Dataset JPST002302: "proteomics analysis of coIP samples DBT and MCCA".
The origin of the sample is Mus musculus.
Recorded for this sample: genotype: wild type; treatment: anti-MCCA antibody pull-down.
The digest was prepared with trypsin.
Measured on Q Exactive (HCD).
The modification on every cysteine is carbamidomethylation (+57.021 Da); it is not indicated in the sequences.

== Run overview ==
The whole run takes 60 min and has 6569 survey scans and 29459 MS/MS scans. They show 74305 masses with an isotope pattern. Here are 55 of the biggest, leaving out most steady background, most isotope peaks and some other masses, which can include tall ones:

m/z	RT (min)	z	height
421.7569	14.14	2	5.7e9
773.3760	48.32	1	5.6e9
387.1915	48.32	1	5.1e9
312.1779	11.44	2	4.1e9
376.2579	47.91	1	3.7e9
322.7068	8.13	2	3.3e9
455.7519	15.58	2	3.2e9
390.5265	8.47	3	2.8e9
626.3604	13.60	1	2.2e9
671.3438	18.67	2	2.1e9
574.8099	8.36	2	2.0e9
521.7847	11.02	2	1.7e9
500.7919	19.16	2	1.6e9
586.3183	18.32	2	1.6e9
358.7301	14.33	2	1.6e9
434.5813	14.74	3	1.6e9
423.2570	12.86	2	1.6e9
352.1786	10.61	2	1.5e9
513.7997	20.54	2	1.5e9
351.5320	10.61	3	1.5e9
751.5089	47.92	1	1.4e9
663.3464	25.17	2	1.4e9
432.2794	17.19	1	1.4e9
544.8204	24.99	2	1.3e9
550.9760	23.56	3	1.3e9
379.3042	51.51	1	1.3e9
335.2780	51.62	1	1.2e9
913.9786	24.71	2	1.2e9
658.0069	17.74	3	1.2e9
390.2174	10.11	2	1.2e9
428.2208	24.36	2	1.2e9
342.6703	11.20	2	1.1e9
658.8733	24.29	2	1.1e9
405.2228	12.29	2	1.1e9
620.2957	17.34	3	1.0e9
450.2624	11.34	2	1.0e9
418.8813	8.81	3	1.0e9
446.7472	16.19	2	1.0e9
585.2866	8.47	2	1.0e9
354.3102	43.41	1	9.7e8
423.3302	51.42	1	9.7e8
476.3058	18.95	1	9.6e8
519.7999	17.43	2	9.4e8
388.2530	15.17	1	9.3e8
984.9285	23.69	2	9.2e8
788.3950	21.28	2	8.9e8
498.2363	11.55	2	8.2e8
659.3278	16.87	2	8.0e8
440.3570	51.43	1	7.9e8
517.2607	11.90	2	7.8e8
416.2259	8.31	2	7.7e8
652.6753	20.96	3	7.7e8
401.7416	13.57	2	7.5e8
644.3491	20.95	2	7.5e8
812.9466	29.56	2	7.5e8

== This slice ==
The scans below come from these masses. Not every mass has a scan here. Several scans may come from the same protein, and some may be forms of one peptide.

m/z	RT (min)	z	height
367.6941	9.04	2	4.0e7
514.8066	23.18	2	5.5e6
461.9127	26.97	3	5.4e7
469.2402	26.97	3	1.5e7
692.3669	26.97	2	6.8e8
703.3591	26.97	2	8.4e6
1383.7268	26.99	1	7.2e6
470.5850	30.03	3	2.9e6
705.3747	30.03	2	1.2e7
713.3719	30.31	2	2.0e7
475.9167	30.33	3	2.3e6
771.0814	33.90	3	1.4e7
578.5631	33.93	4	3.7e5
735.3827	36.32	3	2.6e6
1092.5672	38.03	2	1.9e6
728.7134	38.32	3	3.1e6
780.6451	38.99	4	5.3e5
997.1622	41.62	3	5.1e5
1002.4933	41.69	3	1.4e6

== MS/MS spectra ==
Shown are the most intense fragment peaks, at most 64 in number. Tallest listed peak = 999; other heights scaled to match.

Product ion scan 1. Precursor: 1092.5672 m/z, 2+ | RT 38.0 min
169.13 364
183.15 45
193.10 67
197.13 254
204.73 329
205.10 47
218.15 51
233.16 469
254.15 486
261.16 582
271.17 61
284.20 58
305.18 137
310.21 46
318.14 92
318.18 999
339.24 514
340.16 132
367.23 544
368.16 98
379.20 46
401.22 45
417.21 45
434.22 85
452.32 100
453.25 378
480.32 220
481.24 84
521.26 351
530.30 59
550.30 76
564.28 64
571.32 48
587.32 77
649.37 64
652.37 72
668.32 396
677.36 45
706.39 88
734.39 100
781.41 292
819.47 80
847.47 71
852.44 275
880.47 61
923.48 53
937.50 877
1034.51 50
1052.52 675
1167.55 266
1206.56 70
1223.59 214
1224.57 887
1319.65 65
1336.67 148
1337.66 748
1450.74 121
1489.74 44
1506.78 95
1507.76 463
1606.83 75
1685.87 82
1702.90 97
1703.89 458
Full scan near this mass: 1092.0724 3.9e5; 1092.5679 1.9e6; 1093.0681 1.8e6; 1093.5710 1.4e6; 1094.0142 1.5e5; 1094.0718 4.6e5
What it could be: {"IFGYPVGIIGN[Deamidated]N[Deamidated]GVLFSESAK": "99%"}
Fragment assignments: 318.18 b3+; 1224.57 y12+; 937.50 y9+; 1337.66 y13+; 1052.52 y10+; 261.16 b2+; 367.23 int PVGI; 254.15 int PVG; 233.16 a2+; 1507.76 y15+; 1703.89 y17+; 668.32 y6+; 453.25 a4+; 169.13 int PV-CO; 521.26 y5+; 781.41 y7+; 852.44 y17++; 1167.55 y11+; 197.13 int PV; 480.32 int PVGII; 305.18 y3+; 1450.74 y14+; 734.39 b7+; 368.16 int FGY; 318.14 int GYP; 706.39 a7+; 434.22 y4+; 481.24 b4+; 1685.87 y17-H2O+; 819.47 a8+; 1606.83 y16+; 847.47 b8+; 1206.56 y12-H2O+; 1319.65 y13-H2O+; 649.37 a6+; 880.47 y8+; 284.20 int GII; 218.15 y2+; 1034.51 y10-H2O+; 205.10 int FG; 677.36 b6+; 417.21 int GYPV; 1489.74 y15-H2O+

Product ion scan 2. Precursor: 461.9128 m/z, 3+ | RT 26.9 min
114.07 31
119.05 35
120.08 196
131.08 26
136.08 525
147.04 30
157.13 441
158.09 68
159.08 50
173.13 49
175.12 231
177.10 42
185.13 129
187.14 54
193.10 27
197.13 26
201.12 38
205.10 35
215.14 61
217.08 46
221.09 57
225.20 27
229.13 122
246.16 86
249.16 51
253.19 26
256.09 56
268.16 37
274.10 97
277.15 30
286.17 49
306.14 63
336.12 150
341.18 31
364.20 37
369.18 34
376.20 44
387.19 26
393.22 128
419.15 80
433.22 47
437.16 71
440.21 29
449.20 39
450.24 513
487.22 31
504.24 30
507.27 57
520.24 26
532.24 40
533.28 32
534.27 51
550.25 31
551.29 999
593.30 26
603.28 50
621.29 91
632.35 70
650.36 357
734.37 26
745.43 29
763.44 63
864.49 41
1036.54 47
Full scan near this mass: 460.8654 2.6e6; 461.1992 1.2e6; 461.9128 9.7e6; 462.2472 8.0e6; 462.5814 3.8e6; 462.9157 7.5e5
What it could be: {"ALYGDTLVTGFAR": "99%"}
Fragment assignments: 551.29 y5+; 136.08 immonium Y; 450.24 y4+; 157.13 a2+; 650.36 y6+; 175.12 y1+; 120.08 immonium F; 336.12 int YGD; 185.13 b2+; 393.22 y3+; 229.13 y2-NH3+; 274.10 int GDT; 621.29 b6+; 246.16 y2+; 437.16 int YGDT; 632.35 y6-H2O+; 158.09 y1-NH3+; 763.44 y7+; 306.14 int TGF; 215.14 int TL; 221.09 int YG; 256.09 int GDT-H2O; 187.14 int TL-CO; 249.16 int LY-CO; 534.27 y5-NH3+; 603.28 b6-H2O+; 159.08 int TG; 173.13 int VT-CO; 1036.54 y10+; 433.22 y4-NH3+; 217.08 int DT; 376.20 y3-NH3+; 177.10 int GF-CO; 864.49 y8+; 449.20 int LYGD; 201.12 int VT; 205.10 int GF; 533.28 y5-H2O+; 277.15 int LY; 745.43 y7-H2O+; 193.10 int YG-CO; 387.19 int GDTL; 593.30 a6+; 734.37 b7+; 131.08 int TG-CO; 197.13 int TL-H2O; 520.24 b5+

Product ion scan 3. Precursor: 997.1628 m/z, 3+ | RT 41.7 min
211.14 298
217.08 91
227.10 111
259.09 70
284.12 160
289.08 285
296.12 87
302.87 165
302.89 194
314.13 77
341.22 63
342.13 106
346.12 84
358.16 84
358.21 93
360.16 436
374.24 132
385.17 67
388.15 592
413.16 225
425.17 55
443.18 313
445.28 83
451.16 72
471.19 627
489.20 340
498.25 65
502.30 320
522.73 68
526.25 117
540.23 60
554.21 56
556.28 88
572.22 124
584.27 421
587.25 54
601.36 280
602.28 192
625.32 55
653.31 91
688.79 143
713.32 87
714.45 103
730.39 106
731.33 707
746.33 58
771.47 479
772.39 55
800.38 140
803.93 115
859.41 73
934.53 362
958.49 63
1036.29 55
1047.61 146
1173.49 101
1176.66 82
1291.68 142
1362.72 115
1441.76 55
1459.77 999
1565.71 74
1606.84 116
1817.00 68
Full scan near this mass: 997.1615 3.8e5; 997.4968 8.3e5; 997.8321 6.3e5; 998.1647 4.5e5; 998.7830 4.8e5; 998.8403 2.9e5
What it could be: {"[Delta:H(2)C(2)]-M[Oxidation]DVTIEPSEEPLFPADELYGIVGANLK": "90%"}
Fragment assignments: 1459.77 y14+; 731.33 b6+; 471.19 b4-H2O+; 388.15 b3+; 771.47 y8+; 360.16 a3+; 584.27 b5-H2O+; 934.53 y9+; 489.20 b4+; 502.30 y5+; 443.18 int EPSE; 211.14 int PL; 289.08 b2+; 601.36 y6+; 413.16 int PADE; 602.28 b5+; 284.12 int PAD; 1047.61 y10+; 1291.68 y12+; 374.24 y3+; 526.25 int PADEL; 1606.84 y15+; 1362.72 y13+; 803.93 y15++; 227.10 int EP; 730.39 y14++; 714.45 y7+; 1173.49 b10+; 358.21 int PLF; 653.31 int PSEEPL; 217.08 int SE; 713.32 b6-H2O+; 296.12 int EPS-H2O; 346.12 int SEE; 358.16 int DEL; 445.28 y4+; 1176.66 y11+; 314.13 int EPS; 259.09 int EE; 341.22 int IVGA; 540.23 int PSEEP; 1441.76 y14-H2O+

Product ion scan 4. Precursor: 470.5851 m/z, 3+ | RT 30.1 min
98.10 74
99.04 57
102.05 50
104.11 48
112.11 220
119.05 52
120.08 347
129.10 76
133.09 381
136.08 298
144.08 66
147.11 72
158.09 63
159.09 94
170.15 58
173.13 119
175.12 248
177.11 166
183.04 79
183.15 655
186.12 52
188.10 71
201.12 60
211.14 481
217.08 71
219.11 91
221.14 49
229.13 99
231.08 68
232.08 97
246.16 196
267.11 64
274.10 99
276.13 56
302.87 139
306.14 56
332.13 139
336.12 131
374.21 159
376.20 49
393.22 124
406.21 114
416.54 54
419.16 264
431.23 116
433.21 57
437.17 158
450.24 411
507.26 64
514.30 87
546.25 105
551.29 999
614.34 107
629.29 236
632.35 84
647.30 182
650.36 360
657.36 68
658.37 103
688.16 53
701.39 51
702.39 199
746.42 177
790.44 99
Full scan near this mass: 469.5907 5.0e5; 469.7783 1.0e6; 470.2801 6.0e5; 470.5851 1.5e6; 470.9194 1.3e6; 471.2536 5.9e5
Relative to scan 2, this peptide measures about 26.02 Da heavier. The peaks in common include that scan's y1+, y2+, y3+, y4+, y5+ and y6+. Moved by the same mass: that scan's b2+ to 211.14, b5+ to 546.25, b6+ to 647.30.
What it could be: {"[Delta:H(2)C(2)]-ALYGDTLVTGFAR": "90%"}
Fragment assignments: 551.29 y5+; 183.15 a2+; 211.14 b2+; 450.24 y4+; 650.36 y6+; 120.08 immonium F; 136.08 immonium Y; 175.12 y1+; 629.29 b6-H2O+; 246.16 y2+; 647.30 b6+; 746.42 y7-NH3+; 374.21 b3+; 437.17 int YGDT; 336.12 int YGD; 393.22 y3+; 173.13 int VT-CO; 431.23 b4+; 546.25 b5+; 229.13 y2-NH3+; 274.10 int GDT; 219.11 int FA; 632.35 y6-H2O+; 217.08 int DT; 158.09 y1-NH3+; 201.12 int VT; 433.21 y4-NH3+; 306.14 int TGF; 276.13 int GFA; 376.20 y3-NH3+

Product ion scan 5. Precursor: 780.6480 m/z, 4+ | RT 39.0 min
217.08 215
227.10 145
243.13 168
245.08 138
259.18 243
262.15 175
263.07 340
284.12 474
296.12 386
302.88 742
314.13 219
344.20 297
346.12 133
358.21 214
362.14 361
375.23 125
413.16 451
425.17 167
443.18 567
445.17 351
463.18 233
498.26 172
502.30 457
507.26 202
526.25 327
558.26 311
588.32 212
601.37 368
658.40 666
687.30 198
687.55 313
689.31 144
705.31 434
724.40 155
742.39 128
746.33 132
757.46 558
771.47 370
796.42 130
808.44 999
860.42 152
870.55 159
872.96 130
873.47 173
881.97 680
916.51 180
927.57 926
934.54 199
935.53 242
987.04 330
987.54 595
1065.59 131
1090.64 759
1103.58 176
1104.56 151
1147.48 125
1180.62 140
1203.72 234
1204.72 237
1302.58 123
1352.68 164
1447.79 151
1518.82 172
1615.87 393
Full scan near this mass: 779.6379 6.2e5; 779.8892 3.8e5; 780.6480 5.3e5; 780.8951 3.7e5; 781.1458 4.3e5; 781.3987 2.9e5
What it could be: {"M[Oxidation]DVTIEPSEEPLFPADELYGIVGANLKR": "90%"}
Fragment assignments: 808.44 y15++; 927.57 y9+; 1090.64 y10+; 881.97 y16++; 658.40 y6+; 987.54 y18++ isotope; 443.18 int EPSE; 757.46 y7+; 284.12 int PAD; 413.16 int PADE; 705.31 b6+; 1615.87 y15+; 296.12 int EPS-H2O; 601.37 y5+; 362.14 b3+; 445.17 b4-H2O+; 263.07 b2+; 987.04 y18++; 526.25 int PADEL; 558.26 b5-H2O+; 1204.72 y11+ isotope; 1203.72 y11+; 463.18 b4+; 314.13 int EPS; 217.08 int SE; 358.21 int PLF; 588.32 y16+++; 687.30 b6-H2O+; 873.47 y16-NH3++; 1518.82 y14+; 243.13 int IE; 870.55 y8+; 724.40 y13++; 1447.79 y13+; 227.10 int EP; 689.31 int PADELY; 245.08 int DE; 346.12 int SEE; 872.96 y16-H2O++; 1147.48 b10+

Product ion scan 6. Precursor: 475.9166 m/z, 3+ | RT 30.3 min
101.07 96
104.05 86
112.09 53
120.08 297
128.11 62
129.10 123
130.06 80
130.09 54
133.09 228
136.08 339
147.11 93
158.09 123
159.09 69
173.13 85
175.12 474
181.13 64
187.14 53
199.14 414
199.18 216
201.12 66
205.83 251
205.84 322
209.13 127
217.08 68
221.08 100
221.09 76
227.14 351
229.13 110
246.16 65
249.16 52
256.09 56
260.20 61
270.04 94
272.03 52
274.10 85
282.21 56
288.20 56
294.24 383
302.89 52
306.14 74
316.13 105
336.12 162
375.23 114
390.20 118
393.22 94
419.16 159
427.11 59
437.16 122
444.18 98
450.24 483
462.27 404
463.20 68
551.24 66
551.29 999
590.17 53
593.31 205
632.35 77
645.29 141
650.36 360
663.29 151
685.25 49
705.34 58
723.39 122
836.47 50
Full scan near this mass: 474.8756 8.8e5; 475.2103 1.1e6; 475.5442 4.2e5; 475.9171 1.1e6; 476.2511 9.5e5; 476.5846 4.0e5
Relative to scan 2, the neutral mass is about 42.01 Da heavier. Shared peaks include scan 2's y1+, y2+, y3+, y4+, y5+ and y6+. Moved by the same mass: that scan's b2+ to 227.14, b6+ to 663.29.
What it could be: {"[Acetyl]-ALYGDTLVTGFAR": "85%"}
Fragment assignments: 551.29 y5+; 450.24 y4+; 175.12 y1+; 199.14 a2+; 650.36 y6+; 227.14 b2+; 136.08 immonium Y; 120.08 immonium F; 336.12 int YGD; 663.29 b6+; 645.29 b6-H2O+; 209.13 b2-H2O+; 158.09 y1-NH3+; 437.16 int YGDT; 390.20 b3+; 229.13 y2-NH3+; 393.22 y3+; 274.10 int GDT; 173.13 int VT-CO; 632.35 y6-H2O+; 221.09 int YG; 306.14 int TGF; 217.08 int DT; 201.12 int VT; 246.16 y2+; 256.09 int GDT-H2O; 112.09 immonium R-NH3

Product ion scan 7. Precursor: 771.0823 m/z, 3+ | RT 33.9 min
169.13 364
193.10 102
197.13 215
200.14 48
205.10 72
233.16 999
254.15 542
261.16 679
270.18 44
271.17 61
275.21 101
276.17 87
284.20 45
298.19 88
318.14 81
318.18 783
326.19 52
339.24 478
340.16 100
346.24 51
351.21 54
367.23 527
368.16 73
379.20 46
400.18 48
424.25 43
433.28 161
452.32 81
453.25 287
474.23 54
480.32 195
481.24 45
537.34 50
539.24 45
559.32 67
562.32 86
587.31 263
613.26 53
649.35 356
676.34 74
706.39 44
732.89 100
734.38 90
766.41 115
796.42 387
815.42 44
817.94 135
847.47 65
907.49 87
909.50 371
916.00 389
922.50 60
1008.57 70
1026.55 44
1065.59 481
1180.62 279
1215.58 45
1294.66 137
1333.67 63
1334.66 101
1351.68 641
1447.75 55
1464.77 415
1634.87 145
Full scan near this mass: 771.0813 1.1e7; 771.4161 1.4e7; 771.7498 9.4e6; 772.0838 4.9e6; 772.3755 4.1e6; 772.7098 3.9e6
Relative to scan 1, the neutral mass is about 127.11 Da heavier. Recurring here: scan 1's b2+, b3+, b4+, b7+ and b8+. Moved by the same mass, divided by the ion's charge: scan 1's y11+ to 1294.66 (y12+ here), y12+ to 1351.68 (y13+ here), y13+ to 1464.77 (y14+ here), y15+ to 1634.87 (y16+ here), y17++ to 916.00 (y18++ here).
What it could be: {"IFGYPVGIIGNN[Deamidated]GVLFSESAKK": "99%"}
Fragment assignments: 233.16 a2+; 318.18 b3+; 261.16 b2+; 1351.68 y13+; 254.15 int PVG; 367.23 int PVGI; 1065.59 y10+; 1464.77 y14+; 916.00 y18++; 796.42 y7+; 909.50 y8+; 169.13 int PV-CO; 649.35 y6+; 453.25 a4+; 1180.62 y11+; 197.13 int PV; 480.32 int PVGII; 433.28 y4+; 1634.87 y16+; 1294.66 y12+; 817.94 y16++; 275.21 y2+; 1334.66 y13-NH3+; 732.89 y14++; 734.38 b7+; 907.49 y18-NH3++; 562.32 y5+; 318.14 int GYP; 676.34 y13++; 368.16 int FGY; 205.10 int FG; 1008.57 y9+; 847.47 b8+; 1333.67 y13-H2O+; 1447.75 y14-NH3+; 346.24 y3+; 537.34 int PVGIIG; 200.14 int AK; 400.18 int IGNN[Deamidated]; 481.24 b4+; 284.20 int GII; 706.39 a7+; 270.18 int VGI

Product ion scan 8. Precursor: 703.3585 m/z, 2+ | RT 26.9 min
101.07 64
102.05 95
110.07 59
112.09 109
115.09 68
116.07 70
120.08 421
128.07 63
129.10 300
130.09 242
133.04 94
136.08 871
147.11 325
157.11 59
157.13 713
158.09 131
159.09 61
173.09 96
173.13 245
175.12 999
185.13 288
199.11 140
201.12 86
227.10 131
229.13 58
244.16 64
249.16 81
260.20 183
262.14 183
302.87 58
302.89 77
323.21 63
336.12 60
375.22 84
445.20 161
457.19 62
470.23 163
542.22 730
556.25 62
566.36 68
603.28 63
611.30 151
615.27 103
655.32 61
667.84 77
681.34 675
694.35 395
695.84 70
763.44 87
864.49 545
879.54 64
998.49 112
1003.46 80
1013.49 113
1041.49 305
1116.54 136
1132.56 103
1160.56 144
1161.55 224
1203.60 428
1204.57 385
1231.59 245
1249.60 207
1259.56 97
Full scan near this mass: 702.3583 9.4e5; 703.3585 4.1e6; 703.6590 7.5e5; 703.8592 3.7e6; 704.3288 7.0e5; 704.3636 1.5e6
Against scan 2, the neutral mass is about 21.99 Da heavier. The peaks in common include that scan's b2+, y1+, y7+ and y8+. Shifted by that mass: scan 2's b5+ to 542.22.
What it could be: {"ALYGDTLVTGFAR + a sodium ion in place of a proton (+21.982 Da) (site open)": "90%"}
Fragment assignments: 175.12 y1+; 136.08 immonium Y; 542.22 b5+; 157.13 a2+; 864.49 y8+; 1203.60 a12+; 120.08 immonium F; 694.35 precursor-H2O++; 1204.57 y11-NH3+; 1041.49 y10-NH3+; 185.13 b2+; 1231.59 b12+; 173.13 int VT-CO; 611.30 y11++; 1160.56 b11+; 158.09 y1-NH3+; 1013.49 b10+; 112.09 immonium R-NH3; 1132.56 a11+; 763.44 y7+; 201.12 int VT; 667.84 y12++; 157.11 y1-H2O+; 229.13 y2-NH3+

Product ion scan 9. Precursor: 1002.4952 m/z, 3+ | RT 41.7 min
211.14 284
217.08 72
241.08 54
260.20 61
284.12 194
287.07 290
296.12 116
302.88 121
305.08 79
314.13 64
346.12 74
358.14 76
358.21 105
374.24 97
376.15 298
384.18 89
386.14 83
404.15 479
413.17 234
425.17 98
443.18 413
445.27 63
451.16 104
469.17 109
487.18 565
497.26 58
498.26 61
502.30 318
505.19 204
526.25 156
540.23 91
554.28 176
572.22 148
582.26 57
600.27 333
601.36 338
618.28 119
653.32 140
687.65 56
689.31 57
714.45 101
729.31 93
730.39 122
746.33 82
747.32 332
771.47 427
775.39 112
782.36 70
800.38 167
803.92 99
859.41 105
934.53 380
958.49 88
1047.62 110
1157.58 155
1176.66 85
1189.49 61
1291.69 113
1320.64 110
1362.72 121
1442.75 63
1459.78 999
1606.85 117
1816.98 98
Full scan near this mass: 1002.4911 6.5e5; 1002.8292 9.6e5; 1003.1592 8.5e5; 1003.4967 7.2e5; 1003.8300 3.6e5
Compared with scan 3, this peptide measures about 16.00 Da heavier. Recurring here: that scan's y10+, y11+, y12+, y13+, y14+, y14++, y15+ and y15++. Shifted by that mass: scan 3's b2+ to 305.08, b3+ to 404.15, b4+ to 505.19, b5+ to 618.28, b6+ to 747.32.
What it could be: {"[Acetyl]-M[Oxidation]DVTIEPSEEPLFPADELYGIVGANLK": "90%"}
Fragment assignments: 1459.78 y14+; 487.18 b4-H2O+; 404.15 b3+; 771.47 y8+; 443.18 int EPSE; 934.53 y9+; 601.36 y6+; 600.27 b5-H2O+; 747.32 b6+; 502.30 y5+; 376.15 a3+; 287.07 b2-H2O+; 211.14 int PL; 413.17 int PADE; 505.19 b4+; 284.12 int PAD; 554.28 b5-CH4SO+; 526.25 int PADEL; 653.32 int PSEEPL; 730.39 y14++; 1362.72 y13+; 618.28 b5+; 1606.85 y15+; 296.12 int EPS-H2O; 1291.69 y12+; 1047.62 y10+; 358.21 int PLF; 714.45 y7+; 803.92 y15++; 1816.98 y17+; 374.24 y3+; 729.31 b6-H2O+; 540.23 int PSEEP; 1176.66 y11+; 386.14 b3-H2O+; 305.08 b2+; 346.12 int SEE; 217.08 int SE; 314.13 int EPS; 1442.75 y14-NH3+; 445.27 y4+; 1189.49 b10+; 260.20 y2+; 689.31 int PADELY; 241.08 b2-CH4SO+

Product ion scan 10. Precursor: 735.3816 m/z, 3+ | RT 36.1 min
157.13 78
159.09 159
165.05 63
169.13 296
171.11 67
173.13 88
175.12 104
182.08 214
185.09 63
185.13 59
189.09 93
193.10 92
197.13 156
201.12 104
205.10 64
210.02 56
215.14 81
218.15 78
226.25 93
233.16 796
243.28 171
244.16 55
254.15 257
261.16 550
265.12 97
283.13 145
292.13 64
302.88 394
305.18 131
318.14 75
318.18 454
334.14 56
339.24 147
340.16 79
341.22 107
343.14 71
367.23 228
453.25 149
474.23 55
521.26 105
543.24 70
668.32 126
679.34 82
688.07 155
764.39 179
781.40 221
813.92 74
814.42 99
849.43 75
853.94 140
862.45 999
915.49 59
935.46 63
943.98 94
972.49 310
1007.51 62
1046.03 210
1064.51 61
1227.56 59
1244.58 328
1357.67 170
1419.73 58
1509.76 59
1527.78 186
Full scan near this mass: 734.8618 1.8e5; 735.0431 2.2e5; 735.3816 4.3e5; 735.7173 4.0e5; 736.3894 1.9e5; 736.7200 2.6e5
What it could be: no peptide assigned

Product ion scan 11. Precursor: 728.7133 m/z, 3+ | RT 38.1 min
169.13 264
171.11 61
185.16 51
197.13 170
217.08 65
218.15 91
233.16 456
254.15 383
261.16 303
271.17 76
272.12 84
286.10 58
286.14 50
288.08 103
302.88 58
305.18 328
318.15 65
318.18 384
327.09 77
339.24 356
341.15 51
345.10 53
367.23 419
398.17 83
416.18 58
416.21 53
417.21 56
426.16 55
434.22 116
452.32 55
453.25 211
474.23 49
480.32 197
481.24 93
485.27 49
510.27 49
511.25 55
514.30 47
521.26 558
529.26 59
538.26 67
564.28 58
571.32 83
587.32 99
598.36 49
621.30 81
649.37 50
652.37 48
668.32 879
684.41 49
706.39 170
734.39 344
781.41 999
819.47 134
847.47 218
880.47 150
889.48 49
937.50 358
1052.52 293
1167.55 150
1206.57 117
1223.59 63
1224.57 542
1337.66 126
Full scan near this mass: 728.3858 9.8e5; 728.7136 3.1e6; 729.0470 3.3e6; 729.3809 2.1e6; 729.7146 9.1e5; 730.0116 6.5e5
Same neutral mass as scan 1, at another charge and at about the same time. Recurring here: scan 1's y6+, y7+, y8+, y9+, y10+, y11+, y12+ and y13+.
What it could be: {"IFGYPVGIIGN[Deamidated]N[Deamidated]GVLFSESAK": "99%"}
Fragment assignments: 781.41 y7+; 668.32 y6+; 521.26 y5+; 1224.57 y12+; 233.16 a2+; 367.23 int PVGI; 318.18 b3+; 254.15 int PVG; 937.50 y9+; 734.39 b7+; 305.18 y3+; 261.16 b2+; 1052.52 y10+; 169.13 int PV-CO; 847.47 b8+; 453.25 a4+; 480.32 int PVGII; 706.39 a7+; 197.13 int PV; 1167.55 y11+; 880.47 y8+; 819.47 a8+; 1337.66 y13+; 1206.57 y12-H2O+; 434.22 y4+; 288.08 int GN[Deamidated]N[Deamidated]; 481.24 b4+; 218.15 y2+; 272.12 int N[Deamidated]GV; 217.08 int SE; 318.15 int GYP; 171.11 int GI; 417.21 int GYPV; 345.10 int GN[Deamidated]N[Deamidated]G; 416.21 y4-H2O+; 286.14 int IGN[Deamidated]

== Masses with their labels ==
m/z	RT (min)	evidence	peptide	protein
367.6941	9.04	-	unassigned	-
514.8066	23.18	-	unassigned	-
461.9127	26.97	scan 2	ALYGDTLVTGFAR	Mccc2
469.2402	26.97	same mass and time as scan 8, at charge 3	ALYGDTLVTGFAR + a sodium ion in place of a proton (+21.982 Da) (site open)	Mccc2
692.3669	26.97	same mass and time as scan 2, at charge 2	ALYGDTLVTGFAR	Mccc2
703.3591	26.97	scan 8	ALYGDTLVTGFAR + a sodium ion in place of a proton (+21.982 Da) (site open)	Mccc2
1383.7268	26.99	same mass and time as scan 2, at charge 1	ALYGDTLVTGFAR	Mccc2
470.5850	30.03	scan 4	[Delta:H(2)C(2)]-ALYGDTLVTGFAR	Mccc2
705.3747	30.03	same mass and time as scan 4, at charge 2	[Delta:H(2)C(2)]-ALYGDTLVTGFAR	Mccc2
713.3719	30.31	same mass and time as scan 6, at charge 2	[Acetyl]-ALYGDTLVTGFAR	Mccc2
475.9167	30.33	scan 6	[Acetyl]-ALYGDTLVTGFAR	Mccc2
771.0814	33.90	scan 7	IFGYPVGIIGNN[Deamidated]GVLFSESAKK	Mccc2
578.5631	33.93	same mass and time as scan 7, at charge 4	IFGYPVGIIGNN[Deamidated]GVLFSESAKK	Mccc2
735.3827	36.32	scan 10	unassigned	-
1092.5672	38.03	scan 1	IFGYPVGIIGN[Deamidated]N[Deamidated]GVLFSESAK	Mccc2
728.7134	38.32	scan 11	IFGYPVGIIGN[Deamidated]N[Deamidated]GVLFSESAK	Mccc2
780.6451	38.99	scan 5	M[Oxidation]DVTIEPSEEPLFPADELYGIVGANLKR	Mccc2
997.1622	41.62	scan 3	[Delta:H(2)C(2)]-M[Oxidation]DVTIEPSEEPLFPADELYGIVGANLK	Mccc2
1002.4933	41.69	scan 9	[Acetyl]-M[Oxidation]DVTIEPSEEPLFPADELYGIVGANLK	Mccc2

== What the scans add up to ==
- Scans 1, 2, 3, 4, 5, 6, 7, 8, 9 and 11: 5 peptides of Methylcrotonoyl-CoA carboxylase beta chain, mitochondrial (Mccc2, Q3ULD5). These scans cover residues 300-327 and 349-383 of its 563 residues.